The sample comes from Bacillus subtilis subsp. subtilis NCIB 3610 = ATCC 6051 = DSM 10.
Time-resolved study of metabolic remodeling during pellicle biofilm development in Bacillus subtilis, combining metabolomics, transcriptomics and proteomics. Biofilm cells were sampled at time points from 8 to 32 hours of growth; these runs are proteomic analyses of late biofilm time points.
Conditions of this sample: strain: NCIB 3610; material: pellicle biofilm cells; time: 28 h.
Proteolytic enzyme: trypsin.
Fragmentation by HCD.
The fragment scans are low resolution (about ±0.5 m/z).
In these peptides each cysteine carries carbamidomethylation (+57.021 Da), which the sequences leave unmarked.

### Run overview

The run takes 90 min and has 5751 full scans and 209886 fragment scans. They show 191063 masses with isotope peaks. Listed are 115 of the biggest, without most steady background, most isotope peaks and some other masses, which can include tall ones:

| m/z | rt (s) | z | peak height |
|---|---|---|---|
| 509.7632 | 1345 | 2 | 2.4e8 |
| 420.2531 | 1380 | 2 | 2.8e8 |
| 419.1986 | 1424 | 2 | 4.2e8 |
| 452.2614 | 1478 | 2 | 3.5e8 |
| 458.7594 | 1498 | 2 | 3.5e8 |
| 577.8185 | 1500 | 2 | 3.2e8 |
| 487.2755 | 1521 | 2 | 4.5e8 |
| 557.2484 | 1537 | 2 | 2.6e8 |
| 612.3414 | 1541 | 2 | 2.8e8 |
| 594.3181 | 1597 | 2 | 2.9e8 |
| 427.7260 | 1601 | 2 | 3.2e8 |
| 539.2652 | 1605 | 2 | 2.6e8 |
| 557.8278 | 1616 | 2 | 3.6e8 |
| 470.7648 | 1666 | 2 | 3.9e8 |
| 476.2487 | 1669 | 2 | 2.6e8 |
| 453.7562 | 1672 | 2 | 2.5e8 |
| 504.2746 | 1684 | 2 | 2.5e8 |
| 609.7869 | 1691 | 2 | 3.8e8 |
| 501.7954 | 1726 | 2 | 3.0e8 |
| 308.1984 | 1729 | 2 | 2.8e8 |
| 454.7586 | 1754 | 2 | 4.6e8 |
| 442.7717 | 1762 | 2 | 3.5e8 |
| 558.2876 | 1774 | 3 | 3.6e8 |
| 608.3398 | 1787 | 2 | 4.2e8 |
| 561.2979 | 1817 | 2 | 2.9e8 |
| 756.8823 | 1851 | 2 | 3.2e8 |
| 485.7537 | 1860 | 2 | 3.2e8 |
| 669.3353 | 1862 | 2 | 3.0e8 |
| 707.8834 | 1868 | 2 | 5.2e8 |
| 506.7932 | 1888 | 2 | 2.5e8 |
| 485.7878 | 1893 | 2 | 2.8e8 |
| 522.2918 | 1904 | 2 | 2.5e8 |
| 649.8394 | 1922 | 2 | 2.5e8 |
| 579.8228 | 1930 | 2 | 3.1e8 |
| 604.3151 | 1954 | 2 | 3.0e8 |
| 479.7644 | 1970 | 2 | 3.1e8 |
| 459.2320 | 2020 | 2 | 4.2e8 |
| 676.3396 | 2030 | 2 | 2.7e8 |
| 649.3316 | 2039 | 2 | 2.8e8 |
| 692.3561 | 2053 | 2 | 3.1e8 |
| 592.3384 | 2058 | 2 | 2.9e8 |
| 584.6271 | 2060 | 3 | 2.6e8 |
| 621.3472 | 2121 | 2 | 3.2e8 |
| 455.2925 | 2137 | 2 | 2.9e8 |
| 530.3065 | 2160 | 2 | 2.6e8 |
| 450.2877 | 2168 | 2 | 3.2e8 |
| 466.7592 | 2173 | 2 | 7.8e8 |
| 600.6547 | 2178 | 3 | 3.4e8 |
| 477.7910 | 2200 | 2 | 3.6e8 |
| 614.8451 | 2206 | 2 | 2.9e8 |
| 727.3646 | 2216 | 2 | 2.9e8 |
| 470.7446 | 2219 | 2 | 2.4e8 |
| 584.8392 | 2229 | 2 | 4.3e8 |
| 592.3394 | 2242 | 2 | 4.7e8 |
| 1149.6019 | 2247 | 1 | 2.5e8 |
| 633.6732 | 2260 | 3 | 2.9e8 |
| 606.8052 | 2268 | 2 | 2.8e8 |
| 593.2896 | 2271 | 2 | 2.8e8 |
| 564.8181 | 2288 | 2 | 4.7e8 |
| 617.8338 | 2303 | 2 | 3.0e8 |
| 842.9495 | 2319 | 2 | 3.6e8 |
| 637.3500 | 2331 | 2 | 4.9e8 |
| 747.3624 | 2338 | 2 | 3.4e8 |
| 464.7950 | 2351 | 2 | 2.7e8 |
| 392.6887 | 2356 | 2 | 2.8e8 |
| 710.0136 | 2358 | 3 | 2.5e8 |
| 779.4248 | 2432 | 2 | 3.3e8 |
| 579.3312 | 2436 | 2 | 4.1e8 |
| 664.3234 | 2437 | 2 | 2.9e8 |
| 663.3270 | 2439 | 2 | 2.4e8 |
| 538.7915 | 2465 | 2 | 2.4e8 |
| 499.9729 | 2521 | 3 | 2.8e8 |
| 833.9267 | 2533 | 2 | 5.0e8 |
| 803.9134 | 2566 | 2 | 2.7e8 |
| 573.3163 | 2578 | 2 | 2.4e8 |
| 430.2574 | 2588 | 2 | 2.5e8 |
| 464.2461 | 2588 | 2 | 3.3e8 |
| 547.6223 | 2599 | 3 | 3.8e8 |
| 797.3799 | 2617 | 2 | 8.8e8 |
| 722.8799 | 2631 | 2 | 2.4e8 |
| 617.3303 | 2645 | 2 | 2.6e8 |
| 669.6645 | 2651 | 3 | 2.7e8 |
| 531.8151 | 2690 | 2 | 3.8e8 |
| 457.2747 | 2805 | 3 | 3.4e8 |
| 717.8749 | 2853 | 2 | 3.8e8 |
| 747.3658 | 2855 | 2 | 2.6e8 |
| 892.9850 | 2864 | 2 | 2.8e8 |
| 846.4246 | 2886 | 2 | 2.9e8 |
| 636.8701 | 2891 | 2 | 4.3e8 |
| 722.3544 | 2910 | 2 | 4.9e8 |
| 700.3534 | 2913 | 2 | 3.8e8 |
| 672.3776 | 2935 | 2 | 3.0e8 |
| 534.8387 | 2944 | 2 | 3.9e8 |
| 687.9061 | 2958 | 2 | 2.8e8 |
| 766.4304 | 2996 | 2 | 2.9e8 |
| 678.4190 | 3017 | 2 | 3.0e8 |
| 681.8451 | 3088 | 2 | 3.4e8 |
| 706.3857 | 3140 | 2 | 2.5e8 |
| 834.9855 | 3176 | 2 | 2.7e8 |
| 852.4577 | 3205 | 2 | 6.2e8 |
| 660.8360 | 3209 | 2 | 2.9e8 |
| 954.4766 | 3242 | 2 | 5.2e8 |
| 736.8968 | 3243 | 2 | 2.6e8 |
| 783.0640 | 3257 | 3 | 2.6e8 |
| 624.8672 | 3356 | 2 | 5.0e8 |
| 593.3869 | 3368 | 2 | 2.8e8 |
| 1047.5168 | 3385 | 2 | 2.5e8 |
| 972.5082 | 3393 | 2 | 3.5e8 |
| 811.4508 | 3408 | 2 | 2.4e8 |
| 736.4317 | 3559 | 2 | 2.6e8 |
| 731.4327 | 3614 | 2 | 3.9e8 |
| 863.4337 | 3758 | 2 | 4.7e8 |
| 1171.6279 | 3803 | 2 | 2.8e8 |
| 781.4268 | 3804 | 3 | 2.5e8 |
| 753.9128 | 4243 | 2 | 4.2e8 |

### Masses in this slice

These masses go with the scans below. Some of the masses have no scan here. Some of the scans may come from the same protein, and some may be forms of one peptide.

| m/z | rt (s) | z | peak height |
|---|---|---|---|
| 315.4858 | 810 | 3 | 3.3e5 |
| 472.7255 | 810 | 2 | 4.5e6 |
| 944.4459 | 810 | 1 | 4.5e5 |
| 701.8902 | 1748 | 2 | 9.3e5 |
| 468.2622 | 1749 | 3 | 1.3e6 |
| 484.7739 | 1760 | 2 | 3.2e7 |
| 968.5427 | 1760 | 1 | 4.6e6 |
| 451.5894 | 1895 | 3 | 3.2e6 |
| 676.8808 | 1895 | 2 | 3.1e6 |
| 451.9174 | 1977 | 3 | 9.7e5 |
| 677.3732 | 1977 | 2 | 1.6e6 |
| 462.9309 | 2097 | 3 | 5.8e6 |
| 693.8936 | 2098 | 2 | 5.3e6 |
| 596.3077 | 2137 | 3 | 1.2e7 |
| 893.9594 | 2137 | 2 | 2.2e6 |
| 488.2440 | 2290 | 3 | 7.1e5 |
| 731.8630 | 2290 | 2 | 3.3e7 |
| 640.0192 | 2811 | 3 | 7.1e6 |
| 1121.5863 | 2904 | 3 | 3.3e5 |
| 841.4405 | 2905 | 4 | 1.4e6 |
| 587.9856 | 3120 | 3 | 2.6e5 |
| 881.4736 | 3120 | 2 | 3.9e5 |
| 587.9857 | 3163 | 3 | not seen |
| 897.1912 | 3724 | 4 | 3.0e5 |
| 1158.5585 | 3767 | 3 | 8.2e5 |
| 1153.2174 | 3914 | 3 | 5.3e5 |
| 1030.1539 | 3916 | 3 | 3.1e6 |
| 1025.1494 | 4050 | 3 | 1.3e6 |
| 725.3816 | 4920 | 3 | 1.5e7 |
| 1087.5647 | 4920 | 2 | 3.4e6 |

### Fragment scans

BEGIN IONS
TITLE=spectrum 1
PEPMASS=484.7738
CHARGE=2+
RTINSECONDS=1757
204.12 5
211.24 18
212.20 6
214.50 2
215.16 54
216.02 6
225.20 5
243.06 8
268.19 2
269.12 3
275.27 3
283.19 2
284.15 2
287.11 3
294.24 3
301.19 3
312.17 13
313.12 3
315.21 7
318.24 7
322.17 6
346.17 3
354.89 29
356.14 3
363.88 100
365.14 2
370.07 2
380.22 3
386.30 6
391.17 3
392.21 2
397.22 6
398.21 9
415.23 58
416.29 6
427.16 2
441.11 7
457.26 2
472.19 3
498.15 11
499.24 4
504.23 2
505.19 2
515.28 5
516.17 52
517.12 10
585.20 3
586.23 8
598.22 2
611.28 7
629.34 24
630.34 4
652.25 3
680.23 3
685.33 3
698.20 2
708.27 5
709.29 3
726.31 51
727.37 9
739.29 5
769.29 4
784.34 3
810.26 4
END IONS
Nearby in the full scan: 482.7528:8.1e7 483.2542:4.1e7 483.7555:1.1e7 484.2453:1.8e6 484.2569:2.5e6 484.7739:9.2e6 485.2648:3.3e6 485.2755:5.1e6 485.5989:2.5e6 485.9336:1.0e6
Proposed peptide: ELPLTPNGK [confident, 99%]
From: Dimodular nonribosomal peptide synthase (dhbF, P45745)
Peaks accounted for: y2+ +GK (204.12); y3+ +N (318.24); y4+ +P (415.23); y5+ +T (516.17); y6+ +L (629.34); y7+ +P (726.31); y7++ (363.88); b2+ +EL (243.06); y4-NH3+ (398.21); y5-H2O+ (498.15); y6-H2O+ (611.28); y7-H2O++ (354.89); b2-H2O+ (225.20); b3-H2O+ (322.17); a2+ (215.16); a3+ (312.17); y4+ 13C (416.29); y5+ 13C (517.12); y6+ 13C (630.34); y7+ 13C (727.37)

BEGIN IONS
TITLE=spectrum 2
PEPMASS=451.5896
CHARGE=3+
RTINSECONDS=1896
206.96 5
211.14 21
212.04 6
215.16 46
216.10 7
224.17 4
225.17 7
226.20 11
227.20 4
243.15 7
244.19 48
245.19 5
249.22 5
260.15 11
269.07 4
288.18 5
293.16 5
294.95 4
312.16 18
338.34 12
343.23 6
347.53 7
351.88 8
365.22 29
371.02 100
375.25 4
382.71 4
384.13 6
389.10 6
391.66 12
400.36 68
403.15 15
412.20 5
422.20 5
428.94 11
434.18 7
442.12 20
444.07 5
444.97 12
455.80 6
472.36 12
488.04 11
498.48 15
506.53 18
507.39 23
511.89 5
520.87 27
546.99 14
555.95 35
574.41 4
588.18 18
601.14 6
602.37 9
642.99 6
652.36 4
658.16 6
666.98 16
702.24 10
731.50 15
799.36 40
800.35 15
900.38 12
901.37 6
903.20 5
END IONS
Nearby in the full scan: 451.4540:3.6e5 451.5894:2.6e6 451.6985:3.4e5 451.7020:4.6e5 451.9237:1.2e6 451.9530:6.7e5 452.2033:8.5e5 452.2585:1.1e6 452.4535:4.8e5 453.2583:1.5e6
Compared with scan 1, this peptide measures about 384.21 Da heavier. Recurring here: that scan's b2+. Shifted by that mass, divided by the ion's charge: that scan's y2+ to 588.18 (y5+ here), y3+ to 702.24 (y6+ here), y4+ to 799.36 (y7+ here), y5+ to 900.38 (y8+ here), y7++ to 555.95 (y10++ here).
Proposed peptide: ELPLTPNGKLDR [confident, 99%]
From: Dimodular nonribosomal peptide synthase (dhbF, P45745)
Peaks accounted for: y3+ +LDR (403.15); y5+ +GK (588.18); y6+ +N (702.24); y6++ (351.88); y7+ +P (799.36); y7++ (400.36); y8+ +T (900.38); y9++ +L (507.39); y10++ +P (555.95); y10+++ (371.02); b2+ +EL (243.15); a2+ (215.16); a3+ (312.16); y7+ 13C (800.35); y8+ 13C (901.37)

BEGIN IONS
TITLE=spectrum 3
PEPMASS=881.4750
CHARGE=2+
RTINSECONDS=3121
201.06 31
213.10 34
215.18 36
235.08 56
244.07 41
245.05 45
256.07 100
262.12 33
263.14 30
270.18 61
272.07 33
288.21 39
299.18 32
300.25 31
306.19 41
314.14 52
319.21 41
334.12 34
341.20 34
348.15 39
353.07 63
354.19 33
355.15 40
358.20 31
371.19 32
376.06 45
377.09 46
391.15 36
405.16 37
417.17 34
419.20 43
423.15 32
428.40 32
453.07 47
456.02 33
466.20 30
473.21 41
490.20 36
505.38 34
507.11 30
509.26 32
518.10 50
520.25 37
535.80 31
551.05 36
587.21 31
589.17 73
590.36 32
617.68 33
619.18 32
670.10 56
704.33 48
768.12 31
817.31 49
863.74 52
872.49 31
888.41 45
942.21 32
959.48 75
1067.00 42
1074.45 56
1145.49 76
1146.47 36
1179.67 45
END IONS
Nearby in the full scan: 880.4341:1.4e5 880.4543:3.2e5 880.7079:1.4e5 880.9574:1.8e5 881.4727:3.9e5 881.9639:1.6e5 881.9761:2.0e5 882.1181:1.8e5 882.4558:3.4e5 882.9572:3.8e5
Proposed peptide: LAAYVVADAAIDTAELR [confident, 99%]
From: Dimodular nonribosomal peptide synthase (dhbF, P45745)
Peaks accounted for: y2+ +LR (288.21); y3+ +E (417.17); y5+ +TA (589.17); y6+ +D (704.33); y7+ +I (817.31); y8+ +A (888.41); y9+ +A (959.48); y10+ +D (1074.45); y11+ +A (1145.49); b3+ +LAA (256.07); b4+ +Y (419.20); prec-H2O++ (872.49); y5+ 13C (590.36); y11+ 13C (1146.47)

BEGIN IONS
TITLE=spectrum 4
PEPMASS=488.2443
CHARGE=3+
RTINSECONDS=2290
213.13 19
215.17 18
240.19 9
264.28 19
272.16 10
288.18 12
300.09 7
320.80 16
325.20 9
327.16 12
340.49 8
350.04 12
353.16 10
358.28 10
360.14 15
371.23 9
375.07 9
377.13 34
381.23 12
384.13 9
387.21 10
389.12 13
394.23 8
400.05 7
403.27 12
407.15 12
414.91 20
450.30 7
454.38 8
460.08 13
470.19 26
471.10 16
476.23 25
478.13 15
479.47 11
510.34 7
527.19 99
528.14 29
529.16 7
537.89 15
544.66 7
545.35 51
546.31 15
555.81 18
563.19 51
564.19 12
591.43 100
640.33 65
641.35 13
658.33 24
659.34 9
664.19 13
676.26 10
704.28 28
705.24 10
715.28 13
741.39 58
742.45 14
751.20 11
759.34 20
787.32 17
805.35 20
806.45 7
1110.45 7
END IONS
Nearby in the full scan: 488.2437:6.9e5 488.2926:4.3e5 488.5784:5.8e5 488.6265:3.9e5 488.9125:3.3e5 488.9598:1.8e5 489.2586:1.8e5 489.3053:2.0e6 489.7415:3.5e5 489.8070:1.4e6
Proposed peptide: ALPAPDFSTSVSDR [confident, 99%]
From: Dimodular nonribosomal peptide synthase (dhbF, P45745)
Peaks accounted for: y3+ +SDR (377.13); y4+ +V (476.23); y5+ +S (563.19); y6+ +T (664.19); y7+ +S (751.20); y10+ +PDF (1110.45); y10++ (555.81); y11++ +A (591.43); b4+ (353.16); b5+ +P (450.30); b8++ +DFS (400.05); y2-H2O+ (272.16); y3-NH3+ (360.14); a4+ (325.20); y5+ 13C (564.19)

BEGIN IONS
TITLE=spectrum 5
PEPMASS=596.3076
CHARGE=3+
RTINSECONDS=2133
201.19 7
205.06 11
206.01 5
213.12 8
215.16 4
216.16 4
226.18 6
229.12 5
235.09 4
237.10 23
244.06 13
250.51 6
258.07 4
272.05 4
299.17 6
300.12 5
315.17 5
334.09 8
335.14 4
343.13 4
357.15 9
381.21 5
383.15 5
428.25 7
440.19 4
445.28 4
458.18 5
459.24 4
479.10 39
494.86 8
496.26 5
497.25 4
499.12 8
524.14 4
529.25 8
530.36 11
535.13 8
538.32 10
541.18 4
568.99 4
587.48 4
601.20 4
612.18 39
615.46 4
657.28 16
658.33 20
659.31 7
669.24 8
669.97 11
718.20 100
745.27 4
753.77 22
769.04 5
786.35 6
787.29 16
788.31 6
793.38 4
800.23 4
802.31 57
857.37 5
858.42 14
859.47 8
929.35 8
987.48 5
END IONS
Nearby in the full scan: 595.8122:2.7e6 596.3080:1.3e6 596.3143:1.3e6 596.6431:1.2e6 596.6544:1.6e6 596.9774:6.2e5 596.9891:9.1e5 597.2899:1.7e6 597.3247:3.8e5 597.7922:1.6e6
Proposed peptide: ALPAPDFSTSVSDRAPR [confident, 99%]
From: Dimodular nonribosomal peptide synthase (dhbF, P45745)
Peaks accounted for: y2+ +PR (272.05); y3+ +A (343.13); y4+ +R (499.12); y10++ (538.32); y11++ +F (612.18); y13++ +PD (718.20); y13+++ (479.10); y14++ +A (753.77); y15++ +P (802.31); y16++ +L (858.42); b10+ (987.48); y10-H2O++ or y15-H2O+++ (529.25); y15+++ or b11-H2O++ (535.13)

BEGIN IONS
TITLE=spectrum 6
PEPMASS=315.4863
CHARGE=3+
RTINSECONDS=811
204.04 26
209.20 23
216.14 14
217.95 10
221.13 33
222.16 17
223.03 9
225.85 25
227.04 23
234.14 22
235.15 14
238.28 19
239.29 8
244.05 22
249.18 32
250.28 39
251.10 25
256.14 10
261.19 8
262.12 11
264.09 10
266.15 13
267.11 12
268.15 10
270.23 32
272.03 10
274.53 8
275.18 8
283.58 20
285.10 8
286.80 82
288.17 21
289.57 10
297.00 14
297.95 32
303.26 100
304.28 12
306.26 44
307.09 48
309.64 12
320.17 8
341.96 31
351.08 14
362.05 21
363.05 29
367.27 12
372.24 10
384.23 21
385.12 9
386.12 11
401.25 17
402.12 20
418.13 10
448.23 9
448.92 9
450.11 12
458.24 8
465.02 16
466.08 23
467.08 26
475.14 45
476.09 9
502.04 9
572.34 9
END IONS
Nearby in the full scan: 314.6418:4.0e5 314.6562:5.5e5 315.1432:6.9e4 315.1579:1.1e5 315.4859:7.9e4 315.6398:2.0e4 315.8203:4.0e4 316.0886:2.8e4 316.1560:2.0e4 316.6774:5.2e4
Proposed peptide: EDQPGDKR [confident, 99%]
From: Dimodular nonribosomal peptide synthase (dhbF, P45745)
Peaks accounted for: y2+ +KR (303.26); y3+ +D (418.13); y4+ +G (475.14); y4++ (238.28); y5+ +P (572.34); y5++ (286.80); y4+ 13C (476.09)

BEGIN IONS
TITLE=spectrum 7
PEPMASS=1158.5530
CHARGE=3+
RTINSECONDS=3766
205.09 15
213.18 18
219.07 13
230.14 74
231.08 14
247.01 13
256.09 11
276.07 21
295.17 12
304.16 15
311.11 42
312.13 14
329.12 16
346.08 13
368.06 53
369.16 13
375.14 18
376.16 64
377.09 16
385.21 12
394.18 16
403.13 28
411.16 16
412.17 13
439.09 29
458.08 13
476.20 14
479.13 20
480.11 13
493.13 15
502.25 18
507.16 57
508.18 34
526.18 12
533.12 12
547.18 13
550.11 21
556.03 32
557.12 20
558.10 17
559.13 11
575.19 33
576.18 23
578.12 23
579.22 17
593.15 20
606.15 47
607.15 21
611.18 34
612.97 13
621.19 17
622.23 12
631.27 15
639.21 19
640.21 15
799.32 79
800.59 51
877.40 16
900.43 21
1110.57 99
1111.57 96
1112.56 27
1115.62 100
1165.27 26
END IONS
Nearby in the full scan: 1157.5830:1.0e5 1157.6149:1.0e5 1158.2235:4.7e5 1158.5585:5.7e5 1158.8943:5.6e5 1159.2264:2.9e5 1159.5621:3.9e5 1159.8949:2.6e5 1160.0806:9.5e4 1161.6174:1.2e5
Proposed peptide: not identified

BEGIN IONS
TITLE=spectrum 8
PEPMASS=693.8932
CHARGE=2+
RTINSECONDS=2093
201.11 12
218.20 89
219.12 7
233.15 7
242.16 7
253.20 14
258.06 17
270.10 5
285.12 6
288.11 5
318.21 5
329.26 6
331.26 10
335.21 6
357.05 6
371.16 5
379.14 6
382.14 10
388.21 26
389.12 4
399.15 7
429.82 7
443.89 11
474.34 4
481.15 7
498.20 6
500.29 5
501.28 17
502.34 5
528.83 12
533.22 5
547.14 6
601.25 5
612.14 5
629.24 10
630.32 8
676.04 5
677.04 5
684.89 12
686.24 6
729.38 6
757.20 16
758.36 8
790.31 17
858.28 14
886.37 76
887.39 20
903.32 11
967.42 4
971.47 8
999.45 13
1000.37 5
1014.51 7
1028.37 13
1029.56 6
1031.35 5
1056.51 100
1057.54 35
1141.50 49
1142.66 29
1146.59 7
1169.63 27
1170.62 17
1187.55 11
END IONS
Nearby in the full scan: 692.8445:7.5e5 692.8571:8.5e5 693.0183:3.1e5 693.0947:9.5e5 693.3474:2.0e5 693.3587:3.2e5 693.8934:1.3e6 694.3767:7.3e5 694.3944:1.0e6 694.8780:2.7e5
Proposed peptide: IREVMGAELGIAK [confident, 99%]
From: Dimodular nonribosomal peptide synthase (dhbF, P45745)
Peaks accounted for: y2+ +AK (218.20); y3+ +I (331.26); y4+ +G (388.21); y5+ +L (501.28); y8+ +GAE (758.36); b2+ +IR (270.10); b3+ +E (399.15); b4+ +V (498.20); b5+ +M (629.24); b6+ +G (686.24); b8+ +AE (886.37); b8++ (443.89); b9+ +L (999.45); b10+ +G (1056.51); b10++ (528.83); b11+ +I (1169.63); y2-NH3+ (201.11); b2-NH3+ (253.20); b3-NH3+ (382.14); b4-NH3+ (481.15); a2+ (242.16); a5+ (601.25); a7+ (729.38); y10-NH3+ or a9+ (971.47); prec-H2O++ (684.89); y4+ 13C (389.12); y5+ 13C (502.34); b8+ 13C (887.39); b9+ 13C (1000.37); b10+ 13C (1057.54); b11+ 13C (1170.62)

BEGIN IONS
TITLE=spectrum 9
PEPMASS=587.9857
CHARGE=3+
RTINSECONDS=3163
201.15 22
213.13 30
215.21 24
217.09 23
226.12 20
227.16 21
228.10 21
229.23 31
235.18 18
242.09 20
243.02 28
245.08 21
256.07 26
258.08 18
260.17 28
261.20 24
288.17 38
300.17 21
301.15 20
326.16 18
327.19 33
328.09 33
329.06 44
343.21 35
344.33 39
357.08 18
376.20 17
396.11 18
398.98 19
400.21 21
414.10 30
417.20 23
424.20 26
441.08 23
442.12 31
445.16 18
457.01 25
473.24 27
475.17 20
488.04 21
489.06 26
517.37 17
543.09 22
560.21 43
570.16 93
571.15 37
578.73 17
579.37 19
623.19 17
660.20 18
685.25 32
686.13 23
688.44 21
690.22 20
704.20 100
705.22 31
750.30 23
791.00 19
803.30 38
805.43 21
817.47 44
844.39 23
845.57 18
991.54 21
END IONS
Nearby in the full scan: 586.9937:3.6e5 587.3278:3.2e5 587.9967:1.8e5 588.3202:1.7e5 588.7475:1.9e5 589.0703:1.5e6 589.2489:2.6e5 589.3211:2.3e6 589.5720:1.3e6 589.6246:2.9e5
Same neutral mass as scan 3, at another charge. The peaks in common include that scan's b3+, y2+, y3+, y6+ and y7+.
Proposed peptide: LAAYVVADAAIDTAELR [confident, 99%]
From: Dimodular nonribosomal peptide synthase (dhbF, P45745)
Peaks accounted for: y2+ +LR (288.17); y3+ +E (417.20); y4+ +A (488.04); y6+ +DT (704.20); y7+ +I (817.47); y8++ +A (445.16); y12++ (623.19); b3+ +LAA (256.07); b7+ (688.44); b8+ +D (803.30); b10++ +AA (473.24); y6+ 13C (705.22)

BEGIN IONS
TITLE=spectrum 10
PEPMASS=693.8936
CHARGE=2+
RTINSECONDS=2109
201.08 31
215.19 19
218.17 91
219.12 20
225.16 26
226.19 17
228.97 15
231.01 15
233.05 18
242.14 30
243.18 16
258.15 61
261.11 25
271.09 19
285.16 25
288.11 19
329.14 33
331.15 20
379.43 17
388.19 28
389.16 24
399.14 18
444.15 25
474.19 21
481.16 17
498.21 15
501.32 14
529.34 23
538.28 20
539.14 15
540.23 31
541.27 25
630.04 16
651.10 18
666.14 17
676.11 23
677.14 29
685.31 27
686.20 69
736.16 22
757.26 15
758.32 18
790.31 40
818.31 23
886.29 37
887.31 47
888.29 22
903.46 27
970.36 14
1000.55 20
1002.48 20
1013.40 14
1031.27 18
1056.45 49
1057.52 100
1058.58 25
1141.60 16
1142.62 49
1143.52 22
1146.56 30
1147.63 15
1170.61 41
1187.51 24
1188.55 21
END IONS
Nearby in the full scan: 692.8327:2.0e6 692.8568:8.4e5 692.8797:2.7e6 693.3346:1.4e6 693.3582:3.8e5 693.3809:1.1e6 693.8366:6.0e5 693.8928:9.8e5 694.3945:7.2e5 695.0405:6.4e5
The same precursor as scan 8 and at about the same time. Recurring here: that scan's b6+, b8+, b10+, y2+, y3+, y4+, y5+ and y8+.
Proposed peptide: IREVMGAELGIAK [confident, 99%]
From: Dimodular nonribosomal peptide synthase (dhbF, P45745)
Peaks accounted for: y2+ +AK (218.17); y3+ +I (331.15); y4+ +G (388.19); y5+ +L (501.32); y8+ +GAE (758.32); b3+ +IRE (399.14); b4+ +V (498.21); b6+ +MG (686.20); b7+ +A (757.26); b8+ +E (886.29); b10+ +LG (1056.45); b4-NH3+ (481.16); a2+ (242.14)

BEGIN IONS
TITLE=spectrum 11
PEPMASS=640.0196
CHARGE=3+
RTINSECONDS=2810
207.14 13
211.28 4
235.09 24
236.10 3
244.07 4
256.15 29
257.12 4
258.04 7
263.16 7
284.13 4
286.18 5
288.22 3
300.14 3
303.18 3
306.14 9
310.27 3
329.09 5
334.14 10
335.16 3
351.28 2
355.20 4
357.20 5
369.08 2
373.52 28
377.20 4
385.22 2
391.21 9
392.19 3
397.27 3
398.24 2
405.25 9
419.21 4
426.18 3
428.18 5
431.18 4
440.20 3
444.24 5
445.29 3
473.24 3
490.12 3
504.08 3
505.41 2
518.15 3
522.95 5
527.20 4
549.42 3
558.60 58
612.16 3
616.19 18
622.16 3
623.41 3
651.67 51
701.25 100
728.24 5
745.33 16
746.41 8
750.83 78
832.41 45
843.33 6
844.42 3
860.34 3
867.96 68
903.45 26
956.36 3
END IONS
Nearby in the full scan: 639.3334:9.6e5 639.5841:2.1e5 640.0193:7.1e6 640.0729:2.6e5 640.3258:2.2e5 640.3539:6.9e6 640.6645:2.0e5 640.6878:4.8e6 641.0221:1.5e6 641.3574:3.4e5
Compared with scan 3, the neutral mass is about 156.10 Da heavier. Recurring here: scan 3's b3+ and b4+. Moved by the same mass: scan 3's y2+ to 444.24 (y3+ here), y5+ to 745.33 (y6+ here), y6+ to 860.34 (y7+ here).
Proposed peptide: LAAYVVADAAIDTAELRR [confident, 99%]
From: Dimodular nonribosomal peptide synthase (dhbF, P45745)
Peaks accounted for: y3+ +LRR (444.24); y6+ +TAE (745.33); y6++ (373.52); y7+ +D (860.34); y9++ +AI (522.95); y10++ +A (558.60); y11++ +D (616.19); y12++ +A (651.67); y13++ +V (701.25); y14++ +V (750.83); y15++ +Y (832.41); y16++ +A (867.96); y17++ +A (903.45); b3+ +LAA (256.15); b4+ +Y (419.21); b5+ +V (518.15); a4+ (391.21); y6+ 13C (746.41)

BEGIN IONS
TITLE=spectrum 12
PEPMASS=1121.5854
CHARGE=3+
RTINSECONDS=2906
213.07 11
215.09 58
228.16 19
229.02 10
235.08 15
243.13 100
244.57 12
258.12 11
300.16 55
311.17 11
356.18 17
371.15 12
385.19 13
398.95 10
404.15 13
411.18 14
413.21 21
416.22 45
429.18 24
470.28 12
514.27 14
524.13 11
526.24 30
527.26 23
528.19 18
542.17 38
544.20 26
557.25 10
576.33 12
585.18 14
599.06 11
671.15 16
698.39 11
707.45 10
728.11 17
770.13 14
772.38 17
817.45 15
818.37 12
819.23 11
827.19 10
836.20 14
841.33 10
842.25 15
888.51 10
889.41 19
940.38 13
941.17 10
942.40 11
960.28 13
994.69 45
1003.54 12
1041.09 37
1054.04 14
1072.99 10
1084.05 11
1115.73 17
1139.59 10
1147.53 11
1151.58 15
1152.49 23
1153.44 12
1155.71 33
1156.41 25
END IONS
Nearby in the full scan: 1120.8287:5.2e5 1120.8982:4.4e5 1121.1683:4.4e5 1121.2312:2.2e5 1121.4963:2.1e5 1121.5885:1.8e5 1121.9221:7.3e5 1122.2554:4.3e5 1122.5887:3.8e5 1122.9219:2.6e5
Proposed peptide: IELGEIDAVLANHPHIEQAAVVVREDQPGDK [fairly confident, 90%]
From: Dimodular nonribosomal peptide synthase (dhbF, P45745)
Peaks accounted for: y4+ (416.22); y5+ +Q (544.20); y18++ (994.69); y21++ +ANH (1155.71); y29+++ (1041.09); b2+ +IE (243.13); b3+ +L (356.18); b4+ +G (413.21); b5+ +E (542.17); b8+ +IDA (841.33); b9+ +V (940.38); y5-H2O+ (526.24); b22-H2O++ (1151.58); a2+ (215.09); a4+ (385.19); a5+ (514.27); prec-H2O+++ (1115.73)

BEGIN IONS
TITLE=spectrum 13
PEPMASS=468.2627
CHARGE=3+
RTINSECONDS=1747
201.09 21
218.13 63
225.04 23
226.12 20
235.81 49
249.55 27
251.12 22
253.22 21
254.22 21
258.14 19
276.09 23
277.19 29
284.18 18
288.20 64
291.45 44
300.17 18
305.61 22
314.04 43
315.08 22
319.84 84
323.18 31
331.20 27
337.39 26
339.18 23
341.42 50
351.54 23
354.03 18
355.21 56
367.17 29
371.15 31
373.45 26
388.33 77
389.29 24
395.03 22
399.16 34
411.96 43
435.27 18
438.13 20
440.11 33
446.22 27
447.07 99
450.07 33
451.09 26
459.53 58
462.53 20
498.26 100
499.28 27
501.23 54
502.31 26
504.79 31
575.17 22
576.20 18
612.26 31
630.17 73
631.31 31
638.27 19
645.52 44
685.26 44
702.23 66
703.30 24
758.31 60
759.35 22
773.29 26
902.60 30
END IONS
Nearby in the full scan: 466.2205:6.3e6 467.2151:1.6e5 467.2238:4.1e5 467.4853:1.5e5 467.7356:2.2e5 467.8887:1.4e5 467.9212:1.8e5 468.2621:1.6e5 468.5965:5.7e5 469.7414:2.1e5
Relative to scan 10, this peptide measures about 15.99 Da heavier. Recurring here: scan 10's b3+, b4+, y2+, y3+, y4+, y5+ and y8+. Shifted by that mass: that scan's b6+ to 702.23, b7+ to 773.29.
Proposed peptide: IREVM(+15.99)GAELGIAK [confident, 99%]
From: Dimodular nonribosomal peptide synthase (dhbF, P45745)
Peaks accounted for: y2+ +AK (218.13); y3+ +I (331.20); y4+ +G (388.33); y5+ +L (501.23); y5++ (251.12); y6+ +E (630.17); y8+ +GA (758.31); y12++ (645.52); b3+ +IRE (399.16); b4+ +V (498.26); b4++ (249.55); b5++ +M(+15.99) (323.18); b6+ +G (702.23); b7+ +A (773.29); y2-NH3+ (201.09); a3+ (371.15); b6++ or y7++ (351.54); prec-H2O+++ (462.53); y4+ 13C (389.29); b4+ 13C (499.28); y6+ 13C (631.31); b6+ 13C (703.30); y8+ 13C (759.35)

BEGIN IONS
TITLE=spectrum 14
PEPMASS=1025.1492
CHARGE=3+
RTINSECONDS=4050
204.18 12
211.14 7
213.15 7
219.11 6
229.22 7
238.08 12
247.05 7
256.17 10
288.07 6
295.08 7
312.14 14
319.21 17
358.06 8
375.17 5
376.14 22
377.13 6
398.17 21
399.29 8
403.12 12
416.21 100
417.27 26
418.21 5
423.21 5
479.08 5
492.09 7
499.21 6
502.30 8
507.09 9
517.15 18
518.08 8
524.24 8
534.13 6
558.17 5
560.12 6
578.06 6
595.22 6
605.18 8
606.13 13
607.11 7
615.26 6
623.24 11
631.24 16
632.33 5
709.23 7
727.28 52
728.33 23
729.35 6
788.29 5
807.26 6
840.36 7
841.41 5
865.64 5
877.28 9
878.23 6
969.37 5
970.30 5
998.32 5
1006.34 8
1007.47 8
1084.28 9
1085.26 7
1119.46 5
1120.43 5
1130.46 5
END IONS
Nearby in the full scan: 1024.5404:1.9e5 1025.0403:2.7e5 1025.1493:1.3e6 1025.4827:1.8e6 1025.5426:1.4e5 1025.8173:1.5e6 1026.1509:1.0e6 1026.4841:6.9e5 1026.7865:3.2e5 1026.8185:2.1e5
Proposed peptide: YMGASLPDYMVPSAFVEMDELPLTPN(+0.98)GK [fairly confident, 90%]
From: Dimodular nonribosomal peptide synthase (dhbF, P45745)
Peaks accounted for: y2+ +GK (204.18); y3+ +N(+0.98) (319.21); y4+ +P (416.21); y5+ +T (517.15); y7+ +PL (727.28); y8+ +L (840.36); y9+ +E (969.37); y10+ +D (1084.28); b2+ +YM (295.08); b4+ +GA (423.21); b6+ +SL (623.24); b6++ (312.14); b9+ +PDY (998.32); y4-H2O+ (398.17); y5-H2O+ (499.21); b5-H2O+ (492.09); b6-H2O+ (605.18); y4-H2O+ 13C (399.29); y4+ 13C (417.27); y5+ 13C (518.08); y7+ 13C (728.33); y8+ 13C (841.41); y10+ 13C (1085.26)

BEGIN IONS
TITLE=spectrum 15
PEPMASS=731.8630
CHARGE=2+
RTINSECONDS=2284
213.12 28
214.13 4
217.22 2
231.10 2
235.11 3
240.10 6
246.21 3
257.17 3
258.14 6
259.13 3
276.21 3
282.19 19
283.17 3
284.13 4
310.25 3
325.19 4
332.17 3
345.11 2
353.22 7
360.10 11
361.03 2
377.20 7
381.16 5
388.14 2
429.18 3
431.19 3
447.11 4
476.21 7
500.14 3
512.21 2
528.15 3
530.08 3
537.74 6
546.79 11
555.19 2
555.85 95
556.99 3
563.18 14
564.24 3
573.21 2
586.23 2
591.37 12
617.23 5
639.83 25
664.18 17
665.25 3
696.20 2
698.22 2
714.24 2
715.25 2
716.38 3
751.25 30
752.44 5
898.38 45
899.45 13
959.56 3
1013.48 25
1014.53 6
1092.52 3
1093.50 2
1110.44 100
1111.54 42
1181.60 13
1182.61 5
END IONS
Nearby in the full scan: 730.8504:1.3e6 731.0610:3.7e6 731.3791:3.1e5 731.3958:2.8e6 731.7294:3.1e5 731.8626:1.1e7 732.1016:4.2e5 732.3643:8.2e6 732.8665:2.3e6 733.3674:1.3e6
Same neutral mass as scan 4, at another charge and at about the same time. Recurring here: scan 4's y3+, y4+, y5+, y6+, y7+, y10+, y10++ and y11++.
Proposed peptide: ALPAPDFSTSVSDR [confident, 99%]
From: Dimodular nonribosomal peptide synthase (dhbF, P45745)
Peaks accounted for: y3+ +SDR (377.20); y4+ +V (476.21); y5+ +S (563.18); y6+ +T (664.18); y7+ +S (751.25); y8+ +F (898.38); y9+ +D (1013.48); y10+ +P (1110.44); y10++ (555.85); y11+ +A (1181.60); y11++ (591.37); y12++ +P (639.83); b3+ +ALP (282.19); b4+ +A (353.22); y3-NH3+ (360.10); y10-H2O+ (1092.52); y10-H2O++ (546.79); a4+ (325.19); y3-NH3+ 13C (361.03); y5+ 13C (564.24); y6+ 13C (665.25); y7+ 13C (752.44); y8+ 13C (899.45); y9+ 13C (1014.53); y10+ 13C (1111.54); y11+ 13C (1182.61)

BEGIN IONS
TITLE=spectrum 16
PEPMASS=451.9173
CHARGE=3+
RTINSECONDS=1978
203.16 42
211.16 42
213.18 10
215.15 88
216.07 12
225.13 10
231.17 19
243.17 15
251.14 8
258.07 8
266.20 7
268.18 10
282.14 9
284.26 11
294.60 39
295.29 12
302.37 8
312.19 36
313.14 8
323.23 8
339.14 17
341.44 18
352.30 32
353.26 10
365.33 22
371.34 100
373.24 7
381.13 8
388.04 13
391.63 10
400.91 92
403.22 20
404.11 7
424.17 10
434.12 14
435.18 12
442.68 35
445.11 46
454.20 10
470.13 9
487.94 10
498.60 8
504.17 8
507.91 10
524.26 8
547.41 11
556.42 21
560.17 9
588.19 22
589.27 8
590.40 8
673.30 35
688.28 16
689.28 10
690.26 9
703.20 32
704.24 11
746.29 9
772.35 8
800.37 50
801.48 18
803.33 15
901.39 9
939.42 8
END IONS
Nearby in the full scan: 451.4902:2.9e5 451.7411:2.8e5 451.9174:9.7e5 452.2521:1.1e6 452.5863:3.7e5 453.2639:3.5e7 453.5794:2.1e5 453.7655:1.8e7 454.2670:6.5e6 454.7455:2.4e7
Relative to scan 2, this peptide measures about 0.98 Da heavier. Recurring here: scan 2's b2+, y3+, y5+, y6++, y10++ and y10+++.
Proposed peptide: ELPLTPN(+0.98)GKLDR [confident, 98%]
From: Dimodular nonribosomal peptide synthase (dhbF, P45745)
Peaks accounted for: y3+ +LDR (403.22); y4++ +K (266.20); y5+ +G (588.19); y5++ (294.60); y6+ +N(+0.98) (703.20); y6++ (352.30); y7+ +P (800.37); y7++ (400.91); y8+ +T (901.39); y9++ +L (507.91); y10++ +P (556.42); y10+++ (371.34); b2+ +EL (243.17); b11++ (590.40); b2-H2O+ (225.13); a2+ (215.15); a3+ (312.19); y3+ 13C (404.11); y5+ 13C (589.27); y6+ 13C (704.24); y7+ 13C (801.48)

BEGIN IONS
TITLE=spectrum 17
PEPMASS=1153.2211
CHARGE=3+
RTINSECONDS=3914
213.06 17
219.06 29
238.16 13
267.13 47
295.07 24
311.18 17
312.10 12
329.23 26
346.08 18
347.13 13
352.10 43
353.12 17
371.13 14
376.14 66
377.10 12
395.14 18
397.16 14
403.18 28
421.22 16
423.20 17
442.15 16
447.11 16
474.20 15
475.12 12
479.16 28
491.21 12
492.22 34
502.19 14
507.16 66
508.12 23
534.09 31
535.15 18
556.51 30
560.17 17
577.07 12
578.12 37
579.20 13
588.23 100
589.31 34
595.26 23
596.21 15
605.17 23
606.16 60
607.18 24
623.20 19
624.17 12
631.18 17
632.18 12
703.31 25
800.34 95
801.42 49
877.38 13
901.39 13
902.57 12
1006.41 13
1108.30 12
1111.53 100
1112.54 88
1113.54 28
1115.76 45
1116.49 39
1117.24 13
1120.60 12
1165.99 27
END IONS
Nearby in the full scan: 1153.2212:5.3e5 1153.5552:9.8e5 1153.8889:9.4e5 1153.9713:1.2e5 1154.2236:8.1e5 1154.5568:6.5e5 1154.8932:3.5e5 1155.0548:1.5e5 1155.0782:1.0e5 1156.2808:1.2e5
Against scan 14, the neutral mass is about 384.22 Da heavier. The peaks in common include that scan's b2+, b4+ and b6+. Moved by the same mass: scan 14's y2+ to 588.23 (y5+ here), y3+ to 703.31 (y6+ here), y4+ to 800.34 (y7+ here), y5+ to 901.39 (y8+ here), y7+ to 1111.53 (y10+ here).
Proposed peptide: YMGASLPDYMVPSAFVEMDELPLTPN(+0.98)GKLDR [fairly confident, 85%]
From: Dimodular nonribosomal peptide synthase (dhbF, P45745)
Peaks accounted for: y3+ +LDR (403.18); y5+ +GK (588.23); y6+ +N(+0.98) (703.31); y7+ +P (800.34); y8+ +T (901.39); y10+ +PL (1111.53); y20++ (1115.76); b2+ +YM (295.07); b3+ +G (352.10); b4+ +A (423.20); b6+ +SL (623.20); b6-H2O+ (605.17); a2+ (267.13); a4+ (395.14); a6+ (595.26); y5+ 13C (589.31); y7+ 13C (801.42); y10+ 13C (1112.54)

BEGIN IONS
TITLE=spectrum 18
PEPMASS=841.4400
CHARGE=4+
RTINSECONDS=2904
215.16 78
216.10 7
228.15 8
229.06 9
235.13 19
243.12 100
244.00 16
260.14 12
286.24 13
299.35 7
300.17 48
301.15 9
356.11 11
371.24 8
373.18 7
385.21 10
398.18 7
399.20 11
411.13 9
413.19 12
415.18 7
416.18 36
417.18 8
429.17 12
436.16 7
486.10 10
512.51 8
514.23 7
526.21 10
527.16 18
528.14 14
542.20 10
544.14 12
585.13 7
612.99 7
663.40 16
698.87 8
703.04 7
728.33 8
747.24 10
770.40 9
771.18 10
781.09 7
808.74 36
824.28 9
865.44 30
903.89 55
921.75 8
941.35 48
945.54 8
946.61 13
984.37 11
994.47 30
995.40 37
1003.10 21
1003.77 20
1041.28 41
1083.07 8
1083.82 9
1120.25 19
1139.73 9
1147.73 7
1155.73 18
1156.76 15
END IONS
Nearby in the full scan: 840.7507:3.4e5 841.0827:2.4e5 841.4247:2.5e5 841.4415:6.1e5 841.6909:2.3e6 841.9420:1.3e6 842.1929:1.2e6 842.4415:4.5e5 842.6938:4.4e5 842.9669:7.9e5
The same neutral mass as scan 12, at another charge and at about the same time. The peaks in common include that scan's b3+, b4+, b5+, y4+, y5+, y18++, y21++ and y29+++.
Proposed peptide: IELGEIDAVLANHPHIEQAAVVVREDQPGDK [confident, 99%]
From: Dimodular nonribosomal peptide synthase (dhbF, P45745)
Peaks accounted for: y4+ (416.18); y5+ +Q (544.14); y18++ (994.47); y20++ +NH (1120.25); y20+++ (747.24); y21++ +A (1155.73); y22+++ +L (808.74); y24+++ +AV (865.44); y25+++ +D (903.89); y26+++ +I (941.35); y27+++ +E (984.37); y29+++ +LG (1041.28); b2+ +IE (243.12); b3+ +L (356.11); b4+ +G (413.19); b5+ +E (542.20); b7+ +ID (770.40); y4-H2O+ (398.18); y4-NH3+ (399.20); y5-H2O+ (526.21); a2+ (215.16); a4+ (385.21); a5+ (514.23); y5-NH3+ or b10++ (527.16); y4+ 13C (417.18)

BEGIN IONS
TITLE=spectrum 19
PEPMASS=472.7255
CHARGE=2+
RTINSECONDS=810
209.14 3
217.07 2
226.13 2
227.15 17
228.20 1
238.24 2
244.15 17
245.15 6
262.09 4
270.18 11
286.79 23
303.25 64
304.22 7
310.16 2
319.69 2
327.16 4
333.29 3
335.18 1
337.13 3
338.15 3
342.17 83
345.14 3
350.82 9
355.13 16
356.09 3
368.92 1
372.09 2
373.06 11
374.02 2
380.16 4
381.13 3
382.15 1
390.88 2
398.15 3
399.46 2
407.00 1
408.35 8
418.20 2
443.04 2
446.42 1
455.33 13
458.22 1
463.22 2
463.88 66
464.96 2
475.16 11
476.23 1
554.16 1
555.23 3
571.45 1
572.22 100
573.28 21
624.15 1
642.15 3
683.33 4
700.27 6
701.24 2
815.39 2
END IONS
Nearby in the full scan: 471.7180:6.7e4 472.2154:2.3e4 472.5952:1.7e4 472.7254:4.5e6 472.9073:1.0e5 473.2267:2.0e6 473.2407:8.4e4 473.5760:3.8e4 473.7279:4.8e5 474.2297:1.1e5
Same neutral mass as scan 6, at another charge and at about the same time. Recurring here: that scan's y2+, y3+, y4+, y5+ and y5++.
Proposed peptide: EDQPGDKR [confident, 99%]
From: Dimodular nonribosomal peptide synthase (dhbF, P45745)
Peaks accounted for: y2+ +KR (303.25); y3+ +D (418.20); y4+ +G (475.16); y5+ +P (572.22); y5++ (286.79); y6+ +Q (700.27); y6++ (350.82); y7+ +D (815.39); b3+ +EDQ (373.06); b6+ +PGD (642.15); y5-NH3+ (555.23); y6-NH3+ (683.33); b3-H2O+ (355.13); a2+ (217.07); a3+ (345.14); prec-H2O++ (463.88); b3+ 13C (374.02); y4+ 13C (476.23); y5+ 13C (573.28); y6+ 13C (701.24)

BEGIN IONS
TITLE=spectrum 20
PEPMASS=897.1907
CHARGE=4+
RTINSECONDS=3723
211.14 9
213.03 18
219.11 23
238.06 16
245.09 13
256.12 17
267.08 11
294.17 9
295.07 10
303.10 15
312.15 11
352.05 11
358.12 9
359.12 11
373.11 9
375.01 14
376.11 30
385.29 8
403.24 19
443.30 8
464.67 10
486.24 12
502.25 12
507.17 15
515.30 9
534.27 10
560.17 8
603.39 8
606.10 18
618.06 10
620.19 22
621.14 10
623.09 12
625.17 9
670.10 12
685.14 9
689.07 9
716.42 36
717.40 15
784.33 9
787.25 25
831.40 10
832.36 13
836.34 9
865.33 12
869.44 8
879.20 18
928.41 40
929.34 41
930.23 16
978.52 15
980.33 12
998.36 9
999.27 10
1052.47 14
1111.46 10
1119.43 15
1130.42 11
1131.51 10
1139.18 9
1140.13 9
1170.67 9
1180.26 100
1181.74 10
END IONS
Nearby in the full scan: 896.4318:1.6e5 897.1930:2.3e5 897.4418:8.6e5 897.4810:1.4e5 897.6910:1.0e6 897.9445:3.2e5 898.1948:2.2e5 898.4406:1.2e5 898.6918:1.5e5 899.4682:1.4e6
Against scan 17, the neutral mass is about 128.09 Da heavier. The peaks in common include scan 17's b2+, b3+ and b6+. Shifted by that mass: scan 17's y5+ to 716.42 (y6+ here), y6+ to 831.40 (y7+ here), y7+ to 928.41 (y8+ here).
Proposed peptide: YMGASLPDYMVPSAFVEMDELPLTPN(+0.98)GKLDRK [leaning, 70%]
From: Dimodular nonribosomal peptide synthase (dhbF, P45745), if the peptide is right
Peaks accounted for: y2+ +RK (303.10); y6+ (716.42); y7+ +N(+0.98) (831.40); y8+ +P (928.41); y9++ +T (515.30); y16++ (929.34); y17++ +V (978.52); b2+ +YM (295.07); b3+ +G (352.05); b6+ +ASL (623.09); b9+ +PDY (998.36); b16++ (865.33); b9-H2O+ (980.33); b10-H2O+ (1111.46); a2+ (267.08); y6+ 13C (717.40)

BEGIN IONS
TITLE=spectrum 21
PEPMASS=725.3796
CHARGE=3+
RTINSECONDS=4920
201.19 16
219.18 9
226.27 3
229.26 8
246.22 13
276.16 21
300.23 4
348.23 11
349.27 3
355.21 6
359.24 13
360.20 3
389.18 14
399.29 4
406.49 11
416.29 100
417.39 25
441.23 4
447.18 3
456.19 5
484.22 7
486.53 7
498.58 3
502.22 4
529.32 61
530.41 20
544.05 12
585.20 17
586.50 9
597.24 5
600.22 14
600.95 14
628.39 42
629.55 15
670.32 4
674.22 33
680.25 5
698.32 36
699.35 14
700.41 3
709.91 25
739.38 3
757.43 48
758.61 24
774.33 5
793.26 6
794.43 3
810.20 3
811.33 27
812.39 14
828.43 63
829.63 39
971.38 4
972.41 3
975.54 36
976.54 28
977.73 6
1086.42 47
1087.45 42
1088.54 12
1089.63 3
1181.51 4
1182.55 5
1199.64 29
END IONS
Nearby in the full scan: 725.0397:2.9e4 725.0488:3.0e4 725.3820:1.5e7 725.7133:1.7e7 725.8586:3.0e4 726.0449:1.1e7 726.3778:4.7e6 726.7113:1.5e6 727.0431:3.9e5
Proposed peptide: TPQEEILCDLFAEVLGLAR [confident, 99%]
From: Dimodular nonribosomal peptide synthase (dhbF, P45745)
Peaks accounted for: y2+ +AR (246.22); y3+ +L (359.24); y4+ +G (416.29); y5+ +L (529.32); y6+ +V (628.39); y7+ +E (757.43); y8+ +A (828.43); y9+ +F (975.54); b4+ (456.19); b5+ +E (585.20); b6+ +I (698.32); b7+ +L (811.33); b8+ +C (971.38); b9+ +D (1086.42); b9++ (544.05); b10+ +L (1199.64); b10++ (600.22); b11++ +F (674.22); y4-NH3+ (399.29); b6-H2O+ (680.25); b10-H2O+ (1181.51); b10-NH3+ (1182.55); a6+ (670.32); y3+ 13C (360.20); y4+ 13C (417.39); y5+ 13C (530.41); y6+ 13C (629.55); b6+ 13C (699.35); y7+ 13C (758.61); b7+ 13C (812.39); y8+ 13C (829.63); b8+ 13C (972.41); y9+ 13C (976.54)

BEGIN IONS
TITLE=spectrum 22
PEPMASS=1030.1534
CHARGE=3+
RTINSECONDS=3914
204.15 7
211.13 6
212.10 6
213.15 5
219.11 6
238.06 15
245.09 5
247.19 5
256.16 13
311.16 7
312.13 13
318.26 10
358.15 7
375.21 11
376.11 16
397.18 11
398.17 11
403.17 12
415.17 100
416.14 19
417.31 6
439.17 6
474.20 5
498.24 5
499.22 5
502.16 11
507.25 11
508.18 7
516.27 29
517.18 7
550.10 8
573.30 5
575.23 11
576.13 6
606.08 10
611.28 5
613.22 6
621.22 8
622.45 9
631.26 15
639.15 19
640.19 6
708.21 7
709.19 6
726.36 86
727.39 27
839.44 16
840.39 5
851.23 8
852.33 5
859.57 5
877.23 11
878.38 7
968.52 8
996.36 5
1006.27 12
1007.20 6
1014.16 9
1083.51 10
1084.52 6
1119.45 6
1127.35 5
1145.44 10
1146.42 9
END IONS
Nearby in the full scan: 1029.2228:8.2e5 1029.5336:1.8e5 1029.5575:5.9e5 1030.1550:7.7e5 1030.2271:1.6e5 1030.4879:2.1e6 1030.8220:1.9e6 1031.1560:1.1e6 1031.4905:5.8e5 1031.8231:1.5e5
Compared with scan 1, this peptide measures about 2119.91 Da heavier. Shared peaks include that scan's y2+, y3+, y4+, y5+ and y7+.
Proposed peptide: YM(+15.99)GASLPDYMVPSAFVEMDELPLTPNGK [confident, 99%]
From: Dimodular nonribosomal peptide synthase (dhbF, P45745)
Peaks accounted for: y2+ +GK (204.15); y3+ +N (318.26); y4+ +P (415.17); y5+ +T (516.27); y7+ +PL (726.36); y8+ +L (839.44); y9+ +E (968.52); y10+ +D (1083.51); y20++ (1119.45); b2+ +YM(+15.99) (311.16); b4+ +GA (439.17); b6+ +SL (639.15); b8+ +PD (851.23); b10+ +YM (1145.44); y4-H2O+ (397.18); b6-H2O+ (621.22); b9-H2O+ (996.36); b10-H2O+ (1127.35); y4+ 13C (416.14); y5+ 13C (517.18); b6+ 13C (640.19); y7+ 13C (727.39); y8+ 13C (840.39); b8+ 13C (852.33); y10+ 13C (1084.52)

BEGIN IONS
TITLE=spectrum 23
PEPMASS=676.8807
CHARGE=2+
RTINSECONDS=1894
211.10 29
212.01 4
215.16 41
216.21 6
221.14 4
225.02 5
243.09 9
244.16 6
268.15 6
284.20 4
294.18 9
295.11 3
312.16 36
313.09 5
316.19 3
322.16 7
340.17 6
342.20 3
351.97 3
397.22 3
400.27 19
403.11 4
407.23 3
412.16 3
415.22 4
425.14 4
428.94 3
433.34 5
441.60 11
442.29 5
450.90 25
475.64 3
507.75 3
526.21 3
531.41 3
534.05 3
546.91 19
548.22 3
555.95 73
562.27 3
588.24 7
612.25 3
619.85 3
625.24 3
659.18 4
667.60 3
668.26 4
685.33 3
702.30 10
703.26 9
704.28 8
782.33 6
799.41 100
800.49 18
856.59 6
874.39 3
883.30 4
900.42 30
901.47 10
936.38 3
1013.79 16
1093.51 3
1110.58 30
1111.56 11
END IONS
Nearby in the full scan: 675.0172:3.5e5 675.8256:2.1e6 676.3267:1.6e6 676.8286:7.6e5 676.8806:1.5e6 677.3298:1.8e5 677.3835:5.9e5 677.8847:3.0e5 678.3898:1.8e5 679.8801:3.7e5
Same neutral mass as scan 2, in a different charge state and at about the same time. The peaks in common include that scan's b2+, y3+, y5+, y6+, y7+, y7++, y8+ and y10++.
Proposed peptide: ELPLTPNGKLDR [confident, 99%]
From: Dimodular nonribosomal peptide synthase (dhbF, P45745)
Peaks accounted for: y3+ +LDR (403.11); y4+ +K (531.41); y5+ +G (588.24); y6+ +N (702.30); y7+ +P (799.41); y7++ (400.27); y8+ +T (900.42); y8++ (450.90); y10+ +PL (1110.58); y10++ (555.95); b2+ +EL (243.09); b3+ +P (340.17); y6-NH3+ (685.33); y7-NH3+ (782.33); y8-H2O++ (441.60); y10-NH3+ (1093.51); y10-H2O++ (546.91); b2-H2O+ (225.02); b3-H2O+ (322.16); a2+ (215.16); a3+ (312.16); a4+ (425.14); a5+ (526.21); y7+ 13C (800.49); y8+ 13C (901.47); y10+ 13C (1111.56)

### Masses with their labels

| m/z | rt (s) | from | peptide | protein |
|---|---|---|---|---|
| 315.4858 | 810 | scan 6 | EDQPGDKR | dhbF |
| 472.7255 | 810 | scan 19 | EDQPGDKR | dhbF |
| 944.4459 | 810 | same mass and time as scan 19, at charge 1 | EDQPGDKR | dhbF |
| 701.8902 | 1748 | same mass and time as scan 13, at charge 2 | IREVM(+15.99)GAELGIAK | dhbF |
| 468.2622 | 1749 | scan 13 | IREVM(+15.99)GAELGIAK | dhbF |
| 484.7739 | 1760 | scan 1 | ELPLTPNGK | dhbF |
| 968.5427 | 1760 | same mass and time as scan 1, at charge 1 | ELPLTPNGK | dhbF |
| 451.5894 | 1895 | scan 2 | ELPLTPNGKLDR | dhbF |
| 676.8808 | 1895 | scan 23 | ELPLTPNGKLDR | dhbF |
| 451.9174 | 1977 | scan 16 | ELPLTPN(+0.98)GKLDR | dhbF |
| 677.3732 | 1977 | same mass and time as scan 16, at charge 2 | ELPLTPN(+0.98)GKLDR | dhbF |
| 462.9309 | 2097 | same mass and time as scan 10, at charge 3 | IREVMGAELGIAK | dhbF |
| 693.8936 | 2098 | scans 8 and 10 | IREVMGAELGIAK | dhbF |
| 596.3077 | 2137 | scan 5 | ALPAPDFSTSVSDRAPR | dhbF |
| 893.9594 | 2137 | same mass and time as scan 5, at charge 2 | ALPAPDFSTSVSDRAPR | dhbF |
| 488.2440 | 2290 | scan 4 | ALPAPDFSTSVSDR | dhbF |
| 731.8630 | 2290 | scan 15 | ALPAPDFSTSVSDR | dhbF |
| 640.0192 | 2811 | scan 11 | LAAYVVADAAIDTAELRR | dhbF |
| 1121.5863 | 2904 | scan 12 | IELGEIDAVLANHPHIEQAAVVVREDQPGDK | dhbF |
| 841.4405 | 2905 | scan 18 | IELGEIDAVLANHPHIEQAAVVVREDQPGDK | dhbF |
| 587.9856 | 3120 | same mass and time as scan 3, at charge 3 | LAAYVVADAAIDTAELR | dhbF |
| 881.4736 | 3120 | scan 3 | LAAYVVADAAIDTAELR | dhbF |
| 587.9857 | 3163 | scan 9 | LAAYVVADAAIDTAELR | dhbF |
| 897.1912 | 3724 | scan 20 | YMGASLPDYMVPSAFVEMDELPLTPN(+0.98)GKLDRK (uncertain) | dhbF, if the peptide is right |
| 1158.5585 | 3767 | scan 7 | not assigned | - |
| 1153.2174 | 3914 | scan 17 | YMGASLPDYMVPSAFVEMDELPLTPN(+0.98)GKLDR | dhbF |
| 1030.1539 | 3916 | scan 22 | YM(+15.99)GASLPDYMVPSAFVEMDELPLTPNGK | dhbF |
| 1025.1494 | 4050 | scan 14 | YMGASLPDYMVPSAFVEMDELPLTPN(+0.98)GK | dhbF |
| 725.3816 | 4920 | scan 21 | TPQEEILCDLFAEVLGLAR | dhbF |
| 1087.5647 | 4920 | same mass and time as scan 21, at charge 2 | TPQEEILCDLFAEVLGLAR | dhbF |

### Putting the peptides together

- Scans 1, 2, 3, 4, 5, 6, 8, 9, 10, 11, 12, 13, 14, 15, 16, 17, 18, 19, 21, 22 and 23: 12 peptides of Dimodular nonribosomal peptide synthase (dhbF, P45745). These scans cover residues 865-945, 947-982 and 1006-1018 of its 2378 residues. Scan 20 may belong here too.